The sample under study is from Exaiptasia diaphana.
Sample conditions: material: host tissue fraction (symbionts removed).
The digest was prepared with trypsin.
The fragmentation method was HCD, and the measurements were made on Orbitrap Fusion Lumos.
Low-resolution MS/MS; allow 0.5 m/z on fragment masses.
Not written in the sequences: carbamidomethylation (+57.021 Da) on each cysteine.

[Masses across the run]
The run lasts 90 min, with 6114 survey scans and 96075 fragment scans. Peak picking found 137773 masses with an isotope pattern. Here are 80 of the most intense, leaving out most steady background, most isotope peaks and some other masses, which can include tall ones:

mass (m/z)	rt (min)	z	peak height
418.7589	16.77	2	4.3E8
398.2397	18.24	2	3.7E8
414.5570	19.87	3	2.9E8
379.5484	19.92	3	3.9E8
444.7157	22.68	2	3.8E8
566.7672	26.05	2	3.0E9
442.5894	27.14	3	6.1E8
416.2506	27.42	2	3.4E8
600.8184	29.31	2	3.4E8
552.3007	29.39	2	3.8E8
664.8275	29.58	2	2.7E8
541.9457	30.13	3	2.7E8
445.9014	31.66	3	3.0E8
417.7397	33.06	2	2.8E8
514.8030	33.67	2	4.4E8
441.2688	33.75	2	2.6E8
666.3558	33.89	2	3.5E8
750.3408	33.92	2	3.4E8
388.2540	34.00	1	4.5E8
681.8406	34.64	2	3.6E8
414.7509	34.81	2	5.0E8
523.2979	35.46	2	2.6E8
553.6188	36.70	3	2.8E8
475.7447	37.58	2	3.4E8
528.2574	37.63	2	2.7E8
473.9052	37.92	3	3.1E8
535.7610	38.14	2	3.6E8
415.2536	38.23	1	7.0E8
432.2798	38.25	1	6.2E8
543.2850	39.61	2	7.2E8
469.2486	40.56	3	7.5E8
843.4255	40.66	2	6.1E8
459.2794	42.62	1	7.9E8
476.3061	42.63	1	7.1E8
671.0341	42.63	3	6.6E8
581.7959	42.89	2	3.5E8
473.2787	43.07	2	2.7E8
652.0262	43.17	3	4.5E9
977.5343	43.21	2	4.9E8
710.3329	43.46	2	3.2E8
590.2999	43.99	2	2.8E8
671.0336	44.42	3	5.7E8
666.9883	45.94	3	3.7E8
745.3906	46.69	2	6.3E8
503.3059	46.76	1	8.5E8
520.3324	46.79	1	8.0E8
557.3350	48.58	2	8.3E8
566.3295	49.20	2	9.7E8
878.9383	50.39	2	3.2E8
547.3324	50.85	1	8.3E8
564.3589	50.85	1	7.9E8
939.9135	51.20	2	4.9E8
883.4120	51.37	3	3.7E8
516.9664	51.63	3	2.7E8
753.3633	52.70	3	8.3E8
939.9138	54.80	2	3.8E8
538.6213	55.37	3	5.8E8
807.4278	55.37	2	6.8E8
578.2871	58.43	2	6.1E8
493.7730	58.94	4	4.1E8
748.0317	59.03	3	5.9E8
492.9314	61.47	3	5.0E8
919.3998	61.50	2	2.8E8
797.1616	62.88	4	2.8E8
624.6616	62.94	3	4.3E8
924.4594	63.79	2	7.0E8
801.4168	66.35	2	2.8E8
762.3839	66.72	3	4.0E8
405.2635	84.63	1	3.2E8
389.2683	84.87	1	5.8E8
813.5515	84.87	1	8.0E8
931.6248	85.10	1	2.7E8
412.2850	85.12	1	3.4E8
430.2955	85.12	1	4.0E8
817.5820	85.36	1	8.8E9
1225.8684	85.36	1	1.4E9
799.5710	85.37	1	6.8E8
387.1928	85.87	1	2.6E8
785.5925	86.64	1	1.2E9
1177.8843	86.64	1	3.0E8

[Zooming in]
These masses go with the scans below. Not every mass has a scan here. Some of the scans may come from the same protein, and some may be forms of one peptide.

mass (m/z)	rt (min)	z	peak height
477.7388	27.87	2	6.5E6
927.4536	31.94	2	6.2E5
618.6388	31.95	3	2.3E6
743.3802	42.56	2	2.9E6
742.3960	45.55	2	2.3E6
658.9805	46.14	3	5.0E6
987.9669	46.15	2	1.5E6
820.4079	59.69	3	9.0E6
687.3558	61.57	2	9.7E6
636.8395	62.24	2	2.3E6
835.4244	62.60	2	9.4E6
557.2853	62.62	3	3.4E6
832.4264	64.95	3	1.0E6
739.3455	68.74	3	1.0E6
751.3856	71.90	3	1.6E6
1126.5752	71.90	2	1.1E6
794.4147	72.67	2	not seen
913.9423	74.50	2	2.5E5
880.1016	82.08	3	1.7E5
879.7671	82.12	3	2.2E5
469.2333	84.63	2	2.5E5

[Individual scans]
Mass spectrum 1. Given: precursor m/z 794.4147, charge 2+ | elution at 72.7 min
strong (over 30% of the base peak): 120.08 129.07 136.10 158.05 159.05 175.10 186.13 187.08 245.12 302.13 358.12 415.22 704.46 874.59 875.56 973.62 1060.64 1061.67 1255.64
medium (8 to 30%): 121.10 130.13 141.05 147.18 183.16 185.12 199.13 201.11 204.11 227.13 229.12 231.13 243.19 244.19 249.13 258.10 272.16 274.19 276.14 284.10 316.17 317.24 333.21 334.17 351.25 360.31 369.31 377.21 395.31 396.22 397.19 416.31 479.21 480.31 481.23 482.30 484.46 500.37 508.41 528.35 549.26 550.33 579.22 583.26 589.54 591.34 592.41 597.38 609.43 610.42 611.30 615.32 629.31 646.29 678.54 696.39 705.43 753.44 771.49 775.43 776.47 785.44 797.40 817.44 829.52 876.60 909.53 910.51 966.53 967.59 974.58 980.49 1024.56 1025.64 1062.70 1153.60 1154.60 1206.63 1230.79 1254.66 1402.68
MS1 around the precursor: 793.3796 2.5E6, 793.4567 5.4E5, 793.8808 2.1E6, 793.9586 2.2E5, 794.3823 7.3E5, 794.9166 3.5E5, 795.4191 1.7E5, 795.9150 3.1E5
Candidates:
- [+42.0106]-ADEGISVGILTISDR (confidence 99%)
Protein: MoaB/Mog domain-containing protein (A0A913XT15)
Labelled peaks:
y1+: 175.10
a2+: 201.11
b2+: 229.12
y2-H2O+: 272.16
b3+: 358.12
y3+: 377.21
b4-H2O+: 397.19
b4+: 415.22
b4+ M+1: 416.31
a5+: 500.37
b5+: 528.35
y5+: 591.34
b6-H2O+: 597.38
b6+: 615.32
b7-H2O+: 696.39
y6+: 704.46
y6+ M+1: 705.43
b8-H2O+: 753.44
b8+: 771.49
p-H2O++: 785.44
y7+: 817.44
y8+: 874.59
y8+ M+1: 875.56
y9+: 973.62
y9+ M+1: 974.58
y10+: 1060.64
y10+ M+1: 1061.67
y12+: 1230.79

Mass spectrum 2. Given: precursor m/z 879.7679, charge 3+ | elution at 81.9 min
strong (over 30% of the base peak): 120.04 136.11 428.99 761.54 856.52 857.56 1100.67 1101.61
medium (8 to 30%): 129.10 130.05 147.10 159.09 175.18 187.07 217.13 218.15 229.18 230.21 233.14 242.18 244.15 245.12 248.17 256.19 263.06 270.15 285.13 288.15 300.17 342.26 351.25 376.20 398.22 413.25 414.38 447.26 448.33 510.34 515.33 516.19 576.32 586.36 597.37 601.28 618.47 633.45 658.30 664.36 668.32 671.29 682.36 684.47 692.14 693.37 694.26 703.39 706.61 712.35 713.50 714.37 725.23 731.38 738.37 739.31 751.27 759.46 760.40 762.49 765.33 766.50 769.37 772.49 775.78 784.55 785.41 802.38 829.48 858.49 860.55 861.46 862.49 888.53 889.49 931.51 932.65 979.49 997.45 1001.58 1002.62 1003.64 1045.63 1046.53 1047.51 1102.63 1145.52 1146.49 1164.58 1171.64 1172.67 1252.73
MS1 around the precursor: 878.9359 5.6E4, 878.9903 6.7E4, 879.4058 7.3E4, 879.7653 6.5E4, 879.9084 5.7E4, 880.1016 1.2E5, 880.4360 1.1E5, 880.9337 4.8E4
Candidates:
- DATGCILAEDVYSAAPFPPFPASIK (confidence 99%)
Protein: MoaB/Mog domain-containing protein (A0A913XT15)
Labelled peaks:
immonium F: 120.04
y1-H2O+: 129.10
immonium Y: 136.11
y1+: 147.10
a2+: 159.09
b2+: 187.07
y2-H2O+: 242.18
b3-H2O+: 270.15
b3+: 288.15
y8++: 428.99
y5+: 515.33
a7+: 703.39
b7+: 731.38
y7+: 759.46
b15++: 769.37
b8+: 802.38
y8+: 856.52
y8+ M+1: 857.56
y9+: 1003.64
b10+: 1046.53
b10+ M+1: 1047.51
y10+: 1100.67
y10+ M+1: 1101.61
b11+: 1145.52
y11+: 1171.64
y11+ M+1: 1172.67

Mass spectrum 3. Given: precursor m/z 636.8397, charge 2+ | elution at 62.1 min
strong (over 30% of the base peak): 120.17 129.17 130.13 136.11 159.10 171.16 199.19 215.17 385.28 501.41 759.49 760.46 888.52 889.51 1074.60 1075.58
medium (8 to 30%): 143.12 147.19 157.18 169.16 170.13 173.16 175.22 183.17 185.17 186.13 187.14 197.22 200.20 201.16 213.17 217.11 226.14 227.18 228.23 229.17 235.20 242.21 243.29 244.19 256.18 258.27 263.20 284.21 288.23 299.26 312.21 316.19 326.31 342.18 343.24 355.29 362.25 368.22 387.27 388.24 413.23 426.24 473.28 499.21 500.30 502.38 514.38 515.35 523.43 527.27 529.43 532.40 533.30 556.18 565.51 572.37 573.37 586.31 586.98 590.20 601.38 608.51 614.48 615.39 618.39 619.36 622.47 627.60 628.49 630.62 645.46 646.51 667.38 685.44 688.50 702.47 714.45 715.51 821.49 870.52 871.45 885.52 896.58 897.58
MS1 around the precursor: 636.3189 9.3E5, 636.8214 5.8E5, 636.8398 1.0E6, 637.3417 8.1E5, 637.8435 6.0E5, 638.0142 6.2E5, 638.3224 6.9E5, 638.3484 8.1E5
Candidates:
- TPWEGGLFPLR (confidence 99%)
Protein: UBC core domain-containing protein (A0A913X716)
Labelled peaks:
immonium F: 120.17
y1-H2O+: 157.18
immonium W: 159.10
a2+: 171.16
y1+: 175.22
b2+: 199.19
y2+: 288.23
y3+ or b3+: 385.28
b4+ or y4-H2O+: 514.38
y4+: 532.40
y5+: 645.46
y6-NH3+: 685.44
y6+: 702.47
y7+: 759.49
y7+ M+1: 760.46
b8-H2O+ or y8-H2O+: 870.52
y8+: 888.52
y8+ M+1: 889.51
y9+: 1074.60
y9+ M+1: 1075.58

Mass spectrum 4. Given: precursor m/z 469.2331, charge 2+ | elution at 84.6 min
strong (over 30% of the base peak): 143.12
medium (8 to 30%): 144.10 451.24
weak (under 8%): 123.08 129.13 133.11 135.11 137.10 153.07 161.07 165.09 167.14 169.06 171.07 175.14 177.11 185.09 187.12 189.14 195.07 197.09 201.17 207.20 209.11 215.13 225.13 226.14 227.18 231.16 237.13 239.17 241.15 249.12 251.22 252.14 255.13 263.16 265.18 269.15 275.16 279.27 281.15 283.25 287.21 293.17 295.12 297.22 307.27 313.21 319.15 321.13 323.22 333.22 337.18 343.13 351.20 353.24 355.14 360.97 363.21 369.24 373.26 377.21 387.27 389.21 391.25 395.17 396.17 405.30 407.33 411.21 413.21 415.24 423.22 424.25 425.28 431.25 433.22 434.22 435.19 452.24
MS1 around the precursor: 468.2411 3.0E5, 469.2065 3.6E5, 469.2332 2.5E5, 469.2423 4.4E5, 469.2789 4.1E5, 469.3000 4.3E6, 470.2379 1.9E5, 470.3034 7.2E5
Candidates: no confident match

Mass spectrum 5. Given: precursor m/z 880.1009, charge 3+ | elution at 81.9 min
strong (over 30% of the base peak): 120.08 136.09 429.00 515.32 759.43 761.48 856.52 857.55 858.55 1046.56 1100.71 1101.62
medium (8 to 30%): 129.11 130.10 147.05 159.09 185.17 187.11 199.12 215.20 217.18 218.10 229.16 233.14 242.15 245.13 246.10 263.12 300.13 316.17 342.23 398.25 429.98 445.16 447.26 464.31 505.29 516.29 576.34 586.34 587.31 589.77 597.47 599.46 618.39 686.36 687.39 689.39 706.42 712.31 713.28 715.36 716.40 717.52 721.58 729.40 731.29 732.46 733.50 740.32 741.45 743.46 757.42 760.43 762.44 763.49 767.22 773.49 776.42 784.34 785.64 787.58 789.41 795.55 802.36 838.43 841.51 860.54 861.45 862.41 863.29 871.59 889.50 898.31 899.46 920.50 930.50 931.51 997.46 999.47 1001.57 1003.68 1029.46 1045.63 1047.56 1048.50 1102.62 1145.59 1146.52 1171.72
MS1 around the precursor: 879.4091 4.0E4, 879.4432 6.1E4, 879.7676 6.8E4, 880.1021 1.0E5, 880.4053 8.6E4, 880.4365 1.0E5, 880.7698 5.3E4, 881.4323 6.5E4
Candidates:
- DATGCILAEDVYSAAPFPPFPASIK picked at isotope +1 (confidence 99%)
Protein: MoaB/Mog domain-containing protein (A0A913XT15)
Labelled peaks:
immonium F: 120.08
immonium Y: 136.09
b2+: 187.11
y8++: 429.00
b5+: 505.29
y5+: 515.32
y5+ M+1: 516.29
b6+: 618.39
y7+: 759.43
y7+ M+1: 760.43
b8+: 802.36
y8+: 856.52
y8+ M+1: 857.55
b9+: 931.51
y9+: 1003.68
b10+: 1046.56
b10+ M+1: 1047.56
y10+: 1100.71
y10+ M+1: 1101.62
b11+: 1145.59
b11+ M+1: 1146.52
y11+: 1171.72

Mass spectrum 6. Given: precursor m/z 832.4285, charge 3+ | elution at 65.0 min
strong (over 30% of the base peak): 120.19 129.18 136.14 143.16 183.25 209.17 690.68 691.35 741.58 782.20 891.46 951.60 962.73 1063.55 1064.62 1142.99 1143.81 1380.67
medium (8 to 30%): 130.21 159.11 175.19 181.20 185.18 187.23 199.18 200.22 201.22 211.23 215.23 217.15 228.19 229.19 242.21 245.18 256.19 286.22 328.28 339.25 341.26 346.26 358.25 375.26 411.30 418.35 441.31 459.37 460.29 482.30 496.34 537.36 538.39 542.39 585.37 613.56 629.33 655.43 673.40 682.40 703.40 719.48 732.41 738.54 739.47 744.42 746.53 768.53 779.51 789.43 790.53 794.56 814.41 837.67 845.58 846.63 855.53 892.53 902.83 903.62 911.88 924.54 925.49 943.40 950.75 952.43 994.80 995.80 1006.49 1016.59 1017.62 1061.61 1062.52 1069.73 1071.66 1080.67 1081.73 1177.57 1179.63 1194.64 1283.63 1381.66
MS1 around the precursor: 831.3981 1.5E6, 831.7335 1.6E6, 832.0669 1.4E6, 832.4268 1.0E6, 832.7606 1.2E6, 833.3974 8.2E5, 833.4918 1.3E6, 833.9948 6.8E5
Candidates:
- LPFTLTIIDTPGYGDTSGLDRDK (confidence 99%)
Protein: Septin-type G domain-containing protein (A0A913WNY5)
Labelled peaks:
immonium F: 120.19
y1-H2O+: 129.18
immonium Y: 136.14
a2+: 183.25
b2+: 211.23
y2-NH3+: 245.18
b3+: 358.25
y3+: 418.35
b4-H2O+: 441.31
b4+: 459.37
y5-NH3+: 629.33
b6-H2O+: 655.43
b6+: 673.40
y13++: 690.68
y6+: 703.40
y14++: 741.58
b7-H2O+: 768.53
y7+ or y15-NH3++: 790.53
y16++: 855.53
y8+: 891.46
y8+ M+1: 892.53
y17++: 911.88
b18++: 925.49
y18++: 962.73
y9+: 1006.49
y10+: 1063.55
y10+ M+1: 1064.62
y20++: 1069.73
y21++: 1142.99
y12+: 1283.63
y13+: 1380.67
y13+ M+1: 1381.66

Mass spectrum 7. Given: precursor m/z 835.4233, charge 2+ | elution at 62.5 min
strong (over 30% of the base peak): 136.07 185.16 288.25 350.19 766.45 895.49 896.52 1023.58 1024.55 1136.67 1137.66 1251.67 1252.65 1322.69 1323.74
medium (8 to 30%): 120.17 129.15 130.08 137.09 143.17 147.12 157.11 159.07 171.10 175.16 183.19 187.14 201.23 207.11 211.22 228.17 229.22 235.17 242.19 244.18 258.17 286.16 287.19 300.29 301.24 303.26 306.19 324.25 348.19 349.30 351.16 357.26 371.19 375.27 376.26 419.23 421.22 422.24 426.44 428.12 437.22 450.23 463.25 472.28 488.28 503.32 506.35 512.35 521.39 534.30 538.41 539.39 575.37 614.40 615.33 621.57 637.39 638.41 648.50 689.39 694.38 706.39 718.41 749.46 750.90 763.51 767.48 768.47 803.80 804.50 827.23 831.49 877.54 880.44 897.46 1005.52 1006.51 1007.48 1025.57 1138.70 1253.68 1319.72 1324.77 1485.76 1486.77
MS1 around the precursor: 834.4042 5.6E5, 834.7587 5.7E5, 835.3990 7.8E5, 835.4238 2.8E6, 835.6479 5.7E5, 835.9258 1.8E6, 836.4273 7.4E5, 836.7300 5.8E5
Candidates:
- IAYADLQEEVYSLR (confidence 99%)
Protein: Coronin (A0A913Y0U1)
Labelled peaks:
immonium Y: 136.07
y1-H2O+ or a2+: 157.11
y1+: 175.16
b2+: 185.16
y2+: 288.25
b3+: 348.19
y3-H2O+: 357.26
y3+: 375.27
b4+: 419.23
a5+: 506.35
y8++: 512.35
b5+: 534.30
y4+: 538.41
y4+ M+1: 539.39
y5+: 637.39
y5+ M+1: 638.41
y6-NH3+: 749.46
y6+: 766.45
y6+ M+1: 767.48
y7+: 895.49
y7+ M+1: 896.52
y8-H2O+ or a9+: 1005.52
y8-NH3+: 1006.51
y8-NH3+ M+1: 1007.48
y8+: 1023.58
y8+ M+1: 1024.55
y9+: 1136.67
y9+ M+1: 1137.66
y10+: 1251.67
y10+ M+1: 1252.65
y11+: 1322.69
y11+ M+1: 1323.74
y12+: 1485.76

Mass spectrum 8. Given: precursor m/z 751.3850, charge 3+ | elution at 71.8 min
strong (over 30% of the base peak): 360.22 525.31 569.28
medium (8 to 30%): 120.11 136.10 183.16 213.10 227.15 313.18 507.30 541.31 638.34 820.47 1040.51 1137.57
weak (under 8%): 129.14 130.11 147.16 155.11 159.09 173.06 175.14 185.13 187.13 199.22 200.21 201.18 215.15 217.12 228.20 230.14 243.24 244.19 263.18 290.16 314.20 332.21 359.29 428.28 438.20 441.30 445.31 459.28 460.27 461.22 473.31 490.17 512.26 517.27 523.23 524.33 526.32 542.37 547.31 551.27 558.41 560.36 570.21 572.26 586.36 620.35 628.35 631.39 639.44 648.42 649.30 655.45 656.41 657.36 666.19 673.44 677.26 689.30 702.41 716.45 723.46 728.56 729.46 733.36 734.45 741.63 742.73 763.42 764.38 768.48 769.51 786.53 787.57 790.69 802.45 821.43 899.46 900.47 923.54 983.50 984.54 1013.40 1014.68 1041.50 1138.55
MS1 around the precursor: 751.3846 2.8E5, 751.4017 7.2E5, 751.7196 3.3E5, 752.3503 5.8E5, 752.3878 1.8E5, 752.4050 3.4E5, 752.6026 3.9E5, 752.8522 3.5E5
Relative to scan 6, the neutral mass is about 243.13 Da lighter. The peaks in common include scan 6's b4+ and b6+. Moved by the same mass: scan 6's y3+ to 175.14 (y1+ here), y6+ to 460.27 (y4+ here), y8+ to 648.42 (y6+ here), y9+ to 763.42 (y7+ here), y10+ to 820.47 (y8+ here).
Candidates:
- LPFTLTIIDTPGYGDTSGLDR (confidence 99%)
Protein: Septin-type G domain-containing protein (A0A913WNY5)
Labelled peaks:
immonium F: 120.11
immonium Y: 136.10
y1+: 175.14
a2+: 183.16
y2+: 290.16
b4-H2O+: 441.30
b4+: 459.28
y4+: 460.27
y5+: 547.31
y11++: 569.28
y6-NH3+: 631.39
y6+: 648.42
y6+ M+1: 649.30
b6-H2O+: 655.45
b6+: 673.44
y7+: 763.42
y7+ M+1: 764.38
b7-H2O+: 768.48
b7-H2O+ M+1: 769.51
b7+: 786.53
b7+ M+1: 787.57
y8-H2O+: 802.45
y8+: 820.47
y8+ M+1: 821.43
y9+: 983.50
y9+ M+1: 984.54
b9+: 1014.68
y10+: 1040.51
y10+ M+1: 1041.50
y11+: 1137.57
y11+ M+1: 1138.55

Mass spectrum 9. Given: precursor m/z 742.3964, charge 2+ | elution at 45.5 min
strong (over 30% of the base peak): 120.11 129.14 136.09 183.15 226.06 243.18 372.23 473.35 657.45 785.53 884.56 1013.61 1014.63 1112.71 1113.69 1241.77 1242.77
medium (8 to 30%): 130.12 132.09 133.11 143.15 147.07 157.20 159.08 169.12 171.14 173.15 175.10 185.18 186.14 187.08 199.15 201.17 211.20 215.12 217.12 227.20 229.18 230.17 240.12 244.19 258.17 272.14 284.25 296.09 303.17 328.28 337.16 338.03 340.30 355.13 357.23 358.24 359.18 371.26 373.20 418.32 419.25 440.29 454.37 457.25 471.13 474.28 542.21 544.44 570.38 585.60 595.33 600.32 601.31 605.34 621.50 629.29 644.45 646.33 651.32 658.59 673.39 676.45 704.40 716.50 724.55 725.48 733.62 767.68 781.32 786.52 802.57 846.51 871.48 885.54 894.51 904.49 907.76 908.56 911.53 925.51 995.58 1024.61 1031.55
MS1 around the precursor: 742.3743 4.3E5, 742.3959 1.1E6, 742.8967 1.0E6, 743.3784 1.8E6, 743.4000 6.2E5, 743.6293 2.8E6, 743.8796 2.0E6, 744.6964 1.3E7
Candidates:
- NQEVEVQLAGLGAR (confidence 99%)
Protein: Aminomethyltransferase (A0A913XND2)
Labelled peaks:
y1-H2O+: 157.20
y1+: 175.10
a2+: 215.12
b2-NH3+: 226.06
y2-NH3+: 229.18
b2+: 243.18
y3+: 303.17
b3-NH3+: 355.13
b3+: 372.23
b3+ M+1: 373.20
y5+: 473.35
y5+ M+1: 474.28
y6+: 544.44
b5+: 600.32
y12++: 621.50
y7+: 657.45
y7+ M+1: 658.59
p-H2O++: 733.62
y8+: 785.53
y8+ M+1: 786.52
y9+: 884.56
y9+ M+1: 885.54
y10-H2O+: 995.58
y10+: 1013.61
y10+ M+1: 1014.63
y11+: 1112.71
y11+ M+1: 1113.69
y12+: 1241.77
y12+ M+1: 1242.77

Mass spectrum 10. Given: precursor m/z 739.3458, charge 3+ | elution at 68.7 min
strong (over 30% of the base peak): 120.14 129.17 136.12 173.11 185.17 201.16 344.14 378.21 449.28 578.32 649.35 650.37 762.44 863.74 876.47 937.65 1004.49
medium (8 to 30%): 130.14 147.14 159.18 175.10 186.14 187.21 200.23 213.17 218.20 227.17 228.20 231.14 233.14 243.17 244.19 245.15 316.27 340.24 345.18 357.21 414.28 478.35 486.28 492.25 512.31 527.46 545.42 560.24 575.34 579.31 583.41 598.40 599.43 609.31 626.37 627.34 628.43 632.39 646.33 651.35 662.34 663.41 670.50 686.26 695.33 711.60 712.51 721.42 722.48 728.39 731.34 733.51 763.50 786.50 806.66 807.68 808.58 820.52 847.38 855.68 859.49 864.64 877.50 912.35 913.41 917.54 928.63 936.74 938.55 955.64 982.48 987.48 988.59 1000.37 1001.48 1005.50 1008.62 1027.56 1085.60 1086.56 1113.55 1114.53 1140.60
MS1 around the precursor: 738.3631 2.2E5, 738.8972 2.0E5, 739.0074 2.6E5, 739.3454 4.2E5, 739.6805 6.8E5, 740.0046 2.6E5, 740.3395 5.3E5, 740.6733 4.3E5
Candidates: not identified

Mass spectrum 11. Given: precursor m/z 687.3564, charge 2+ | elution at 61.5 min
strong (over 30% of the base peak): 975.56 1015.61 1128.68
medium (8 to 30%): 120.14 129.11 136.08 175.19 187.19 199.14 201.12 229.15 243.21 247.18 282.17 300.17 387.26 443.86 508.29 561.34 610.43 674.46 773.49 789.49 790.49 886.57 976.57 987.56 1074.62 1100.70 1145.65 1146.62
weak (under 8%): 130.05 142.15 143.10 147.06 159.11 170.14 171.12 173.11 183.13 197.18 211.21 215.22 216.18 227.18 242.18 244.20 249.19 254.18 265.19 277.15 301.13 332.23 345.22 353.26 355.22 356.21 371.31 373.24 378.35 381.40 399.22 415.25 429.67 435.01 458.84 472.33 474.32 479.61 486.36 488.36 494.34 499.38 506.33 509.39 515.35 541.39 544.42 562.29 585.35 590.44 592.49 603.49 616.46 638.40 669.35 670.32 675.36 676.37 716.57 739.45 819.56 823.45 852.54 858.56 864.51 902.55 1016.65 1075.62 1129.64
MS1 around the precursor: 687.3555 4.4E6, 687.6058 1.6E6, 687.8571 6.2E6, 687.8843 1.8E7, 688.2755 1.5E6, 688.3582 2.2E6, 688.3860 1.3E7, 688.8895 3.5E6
Candidates:
- EVAVWDLSEGLR (confidence 99%)
Protein: Coronin (A0A913Y0U1)
Labelled peaks:
immonium W: 159.11
y1+: 175.19
a2+: 201.12
b2-H2O+: 211.21
b2+: 229.15
b3-H2O+: 282.17
b3+: 300.17
y3+: 345.22
a4+: 371.31
b4+: 399.22
y4+: 474.32
y5+: 561.34
y5+ M+1: 562.29
b5+: 585.35
y6+: 674.46
y6+ M+1: 675.36
y7+: 789.49
y7+ M+1: 790.49
y8+: 975.56
y8+ M+1: 976.57
y9+: 1074.62
y9+ M+1: 1075.62
y10-NH3+: 1128.68
y10-NH3+ M+1: 1129.64
y10+: 1145.65
y10+ M+1: 1146.62

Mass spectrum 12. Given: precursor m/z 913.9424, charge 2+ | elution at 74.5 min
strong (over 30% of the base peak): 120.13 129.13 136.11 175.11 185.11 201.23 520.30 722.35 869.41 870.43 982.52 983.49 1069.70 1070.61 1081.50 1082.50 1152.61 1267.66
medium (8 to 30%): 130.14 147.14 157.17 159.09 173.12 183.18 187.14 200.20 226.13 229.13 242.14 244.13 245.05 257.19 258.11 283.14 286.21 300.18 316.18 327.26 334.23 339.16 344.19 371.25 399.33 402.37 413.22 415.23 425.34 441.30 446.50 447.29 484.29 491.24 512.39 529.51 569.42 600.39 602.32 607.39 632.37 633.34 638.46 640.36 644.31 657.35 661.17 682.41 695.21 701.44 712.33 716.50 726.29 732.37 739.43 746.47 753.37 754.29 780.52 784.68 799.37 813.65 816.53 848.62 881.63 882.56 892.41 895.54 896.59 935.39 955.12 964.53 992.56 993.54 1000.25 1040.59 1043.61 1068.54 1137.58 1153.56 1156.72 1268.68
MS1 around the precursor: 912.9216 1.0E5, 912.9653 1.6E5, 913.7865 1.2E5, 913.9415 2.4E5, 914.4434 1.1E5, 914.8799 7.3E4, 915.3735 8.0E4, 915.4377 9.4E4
Candidates:
- IAFDLDAVLFSDESER (confidence 99%)
Protein: 5'-nucleotidase (A0A913Y668)
Labelled peaks:
immonium F: 120.13
a2+ or y1-H2O+: 157.17
y1+: 175.11
b2+: 185.11
y2-H2O+: 286.21
b4+: 447.29
y4+: 520.30
b6-H2O+: 657.35
y6+: 722.35
b7+: 746.47
y7+: 869.41
y7+ M+1: 870.43
y8-H2O+: 964.53
y8+: 982.52
y8+ M+1: 983.49
y9+: 1081.50
y9+ M+1: 1082.50
y10+: 1152.61
y10+ M+1: 1153.56
y11+: 1267.66
y11+ M+1: 1268.68

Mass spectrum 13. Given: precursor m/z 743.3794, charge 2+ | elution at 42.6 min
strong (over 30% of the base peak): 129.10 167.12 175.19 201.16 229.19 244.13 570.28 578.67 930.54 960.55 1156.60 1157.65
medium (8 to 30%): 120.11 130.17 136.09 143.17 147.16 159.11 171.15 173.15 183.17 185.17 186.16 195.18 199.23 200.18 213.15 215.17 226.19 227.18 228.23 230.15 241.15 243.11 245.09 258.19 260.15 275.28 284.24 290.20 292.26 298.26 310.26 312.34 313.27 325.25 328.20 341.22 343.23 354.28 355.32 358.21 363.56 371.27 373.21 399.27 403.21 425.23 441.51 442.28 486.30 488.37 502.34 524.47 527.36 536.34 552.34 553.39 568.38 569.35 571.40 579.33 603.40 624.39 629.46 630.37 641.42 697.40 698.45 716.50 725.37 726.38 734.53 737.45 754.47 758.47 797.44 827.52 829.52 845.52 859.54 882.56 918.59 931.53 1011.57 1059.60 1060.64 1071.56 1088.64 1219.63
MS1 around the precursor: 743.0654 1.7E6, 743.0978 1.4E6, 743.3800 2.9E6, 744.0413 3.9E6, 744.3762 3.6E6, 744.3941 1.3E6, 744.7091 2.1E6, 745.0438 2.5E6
Candidates:
- DITPEATQQVLDR (confidence 99%)
Protein: MoaB/Mog domain-containing protein (A0A913XT15)
Labelled peaks:
y1+: 175.19
a2+: 201.16
b2+: 229.19
y2+: 290.20
a4+: 399.27
y3+: 403.21
y4+: 502.34
y10++: 578.67
y11++: 629.46
y5+: 630.37
p-H2O++: 734.53
y6+: 758.47
y7+: 859.54
y8+: 930.54
y8+ M+1: 931.53
y9+: 1059.60
y9+ M+1: 1060.64
y10+: 1156.60
y10+ M+1: 1157.65

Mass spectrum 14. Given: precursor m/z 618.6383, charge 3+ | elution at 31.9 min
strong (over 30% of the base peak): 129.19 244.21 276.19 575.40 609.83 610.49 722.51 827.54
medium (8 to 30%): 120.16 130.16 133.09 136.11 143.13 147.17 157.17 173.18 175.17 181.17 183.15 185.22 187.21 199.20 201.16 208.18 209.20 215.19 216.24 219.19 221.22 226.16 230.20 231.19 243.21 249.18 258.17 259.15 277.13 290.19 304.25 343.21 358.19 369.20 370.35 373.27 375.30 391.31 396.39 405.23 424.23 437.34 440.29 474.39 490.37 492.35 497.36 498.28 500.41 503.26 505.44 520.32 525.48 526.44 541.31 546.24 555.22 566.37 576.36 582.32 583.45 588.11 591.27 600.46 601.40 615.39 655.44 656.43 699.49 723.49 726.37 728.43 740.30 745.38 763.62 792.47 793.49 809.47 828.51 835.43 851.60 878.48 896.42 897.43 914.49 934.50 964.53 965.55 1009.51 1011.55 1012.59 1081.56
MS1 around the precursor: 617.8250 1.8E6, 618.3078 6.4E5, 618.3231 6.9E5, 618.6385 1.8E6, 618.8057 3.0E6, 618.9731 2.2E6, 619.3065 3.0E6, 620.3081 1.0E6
Candidates:
- SQAHSQTSSITAYTFPK (confidence 99%)
Protein: Septin-type G domain-containing protein (A0A913WNY5)
Labelled peaks:
immonium F: 120.16
y1-H2O+: 129.19
immonium Y: 136.11
y1+: 147.17
y2+: 244.21
y3-H2O+: 373.27
y3+: 391.31
b4+: 424.23
y4+: 492.35
b12++: 600.46
y5+: 655.44
y5+ M+1: 656.43
y6+: 726.37
b7+: 740.30
y7+: 827.54
y7+ M+1: 828.51
b9+: 914.49

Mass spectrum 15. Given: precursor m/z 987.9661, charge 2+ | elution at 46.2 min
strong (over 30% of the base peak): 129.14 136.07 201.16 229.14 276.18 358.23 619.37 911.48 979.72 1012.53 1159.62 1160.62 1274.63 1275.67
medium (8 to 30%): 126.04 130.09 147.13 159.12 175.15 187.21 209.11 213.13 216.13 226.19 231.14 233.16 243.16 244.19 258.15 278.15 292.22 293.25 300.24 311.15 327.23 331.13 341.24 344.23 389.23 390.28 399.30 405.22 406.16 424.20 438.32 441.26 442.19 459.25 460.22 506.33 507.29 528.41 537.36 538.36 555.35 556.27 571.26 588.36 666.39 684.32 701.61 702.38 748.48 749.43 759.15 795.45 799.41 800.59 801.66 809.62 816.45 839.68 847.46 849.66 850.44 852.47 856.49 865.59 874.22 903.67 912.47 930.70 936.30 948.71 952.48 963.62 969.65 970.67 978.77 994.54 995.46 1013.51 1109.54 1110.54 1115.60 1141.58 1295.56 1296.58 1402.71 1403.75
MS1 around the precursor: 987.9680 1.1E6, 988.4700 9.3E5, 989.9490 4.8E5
Candidates:
- DIETNKDFTYEITETR (confidence 99%)
Protein: Septin-type G domain-containing protein (A0A913WNY5)
Labelled peaks:
immonium Y: 136.07
y1+: 175.15
a2+: 201.16
b2+: 229.14
y2-H2O+: 258.15
y2+: 276.18
b3+: 358.23
y3+: 405.22
b4-H2O+: 441.26
b4+: 459.25
y4+: 506.33
y4+ M+1: 507.29
b5-H2O+: 555.35
b5-NH3+: 556.27
y5+: 619.37
b6-NH3+: 684.32
y6+: 748.48
y6+ M+1: 749.43
y12++: 759.15
b7-NH3+: 799.41
y13++: 809.62
b7+: 816.45
y7+: 911.48
y7+ M+1: 912.47
y15++: 930.70
b8+: 963.62
y8-H2O+: 994.54
y8+: 1012.53
y8+ M+1: 1013.51
y9-H2O+: 1141.58
y9+: 1159.62
y9+ M+1: 1160.62
y10+: 1274.63
y10+ M+1: 1275.67
y11+: 1402.71
y11+ M+1: 1403.75

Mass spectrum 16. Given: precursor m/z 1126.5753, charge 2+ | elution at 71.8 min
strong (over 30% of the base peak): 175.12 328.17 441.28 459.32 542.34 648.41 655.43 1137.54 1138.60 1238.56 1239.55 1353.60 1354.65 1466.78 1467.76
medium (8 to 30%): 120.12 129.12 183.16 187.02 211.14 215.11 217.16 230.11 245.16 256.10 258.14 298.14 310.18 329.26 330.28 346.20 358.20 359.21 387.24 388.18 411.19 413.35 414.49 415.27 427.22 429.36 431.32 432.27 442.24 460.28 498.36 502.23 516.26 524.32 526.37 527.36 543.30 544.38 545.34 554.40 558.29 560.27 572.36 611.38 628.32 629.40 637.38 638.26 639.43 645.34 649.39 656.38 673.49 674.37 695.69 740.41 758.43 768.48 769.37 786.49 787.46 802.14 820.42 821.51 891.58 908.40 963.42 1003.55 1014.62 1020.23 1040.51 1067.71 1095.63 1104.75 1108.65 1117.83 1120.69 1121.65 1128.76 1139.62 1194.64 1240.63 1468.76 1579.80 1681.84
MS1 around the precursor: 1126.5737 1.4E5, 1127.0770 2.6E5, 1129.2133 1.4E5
Same neutral mass as scan 8, at another charge and at about the same time. Recurring here: that scan's b7+, b9+, y1+, y4+, y6+, y8+, y10+ and y11+.
Candidates:
- LPFTLTIIDTPGYGDTSGLDR (confidence 99%)
Protein: Septin-type G domain-containing protein (A0A913WNY5)
Labelled peaks:
immonium F: 120.12
y1+: 175.12
a2+: 183.16
b2+: 211.14
b3+: 358.20
a4+: 431.32
b4-H2O+: 441.28
b4+: 459.32
y4+: 460.28
a5+: 544.38
b5-H2O+: 554.40
b5+: 572.36
a6+: 645.34
y6+: 648.41
y6+ M+1: 649.39
b6-H2O+: 655.43
b6-H2O+ M+1: 656.38
b6+: 673.49
b6+ M+1: 674.37
a7+: 758.43
b7-H2O+: 768.48
b7-H2O+ M+1: 769.37
b7+: 786.49
y8+: 820.42
b9+: 1014.62
y10+: 1040.51
p-H2O++: 1117.83
y11+: 1137.54
y11+ M+1: 1138.60
b11-H2O+: 1194.64
y12+: 1238.56
y12+ M+1: 1239.55
y13+: 1353.60
y13+ M+1: 1354.65
y14+: 1466.78
y14+ M+1: 1467.76
y15+: 1579.80

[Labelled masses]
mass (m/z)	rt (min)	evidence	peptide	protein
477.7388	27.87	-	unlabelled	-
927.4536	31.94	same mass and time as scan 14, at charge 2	SQAHSQTSSITAYTFPK	Septin-type G domain-containing protein (A0A913WNY5)
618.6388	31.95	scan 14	SQAHSQTSSITAYTFPK	Septin-type G domain-containing protein (A0A913WNY5)
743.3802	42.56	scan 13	DITPEATQQVLDR	MoaB/Mog domain-containing protein (A0A913XT15)
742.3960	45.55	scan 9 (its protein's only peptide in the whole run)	NQEVEVQLAGLGAR	Aminomethyltransferase (A0A913XND2) (rests on one peptide)
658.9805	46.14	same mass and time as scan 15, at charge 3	DIETNKDFTYEITETR	Septin-type G domain-containing protein (A0A913WNY5)
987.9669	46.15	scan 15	DIETNKDFTYEITETR	Septin-type G domain-containing protein (A0A913WNY5)
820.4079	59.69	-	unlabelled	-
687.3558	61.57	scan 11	EVAVWDLSEGLR	Coronin (A0A913Y0U1)
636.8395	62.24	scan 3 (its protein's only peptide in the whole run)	TPWEGGLFPLR	UBC core domain-containing protein (A0A913X716) (rests on one peptide)
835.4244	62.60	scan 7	IAYADLQEEVYSLR	Coronin (A0A913Y0U1)
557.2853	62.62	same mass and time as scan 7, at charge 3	IAYADLQEEVYSLR	Coronin (A0A913Y0U1)
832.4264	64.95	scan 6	LPFTLTIIDTPGYGDTSGLDRDK	Septin-type G domain-containing protein (A0A913WNY5)
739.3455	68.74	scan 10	unlabelled	-
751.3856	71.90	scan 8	LPFTLTIIDTPGYGDTSGLDR	Septin-type G domain-containing protein (A0A913WNY5)
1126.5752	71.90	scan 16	LPFTLTIIDTPGYGDTSGLDR	Septin-type G domain-containing protein (A0A913WNY5)
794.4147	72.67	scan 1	[+42.0106]-ADEGISVGILTISDR	MoaB/Mog domain-containing protein (A0A913XT15)
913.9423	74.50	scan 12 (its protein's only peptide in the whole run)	IAFDLDAVLFSDESER	5'-nucleotidase (A0A913Y668) (rests on one peptide)
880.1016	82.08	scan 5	DATGCILAEDVYSAAPFPPFPASIK picked at isotope +1	MoaB/Mog domain-containing protein (A0A913XT15)
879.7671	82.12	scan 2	DATGCILAEDVYSAAPFPPFPASIK	MoaB/Mog domain-containing protein (A0A913XT15)
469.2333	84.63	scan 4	unlabelled	-

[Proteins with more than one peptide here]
- Scans 1, 2, 5 and 13: 3 peptides of MoaB/Mog domain-containing protein (A0A913XT15). These scans cover residues 2-16, 85-97 and 239-263 of its 626 residues.
- Scans 6, 8, 14, 15 and 16: 4 peptides of Septin-type G domain-containing protein (A0A913WNY5). These scans cover residues 86-102, 109-131 and 313-328 of its 547 residues.
- Scans 7 and 11: 2 peptides of Coronin (A0A913Y0U1). These scans cover residues 247-258 and 464-477 of its 500 residues.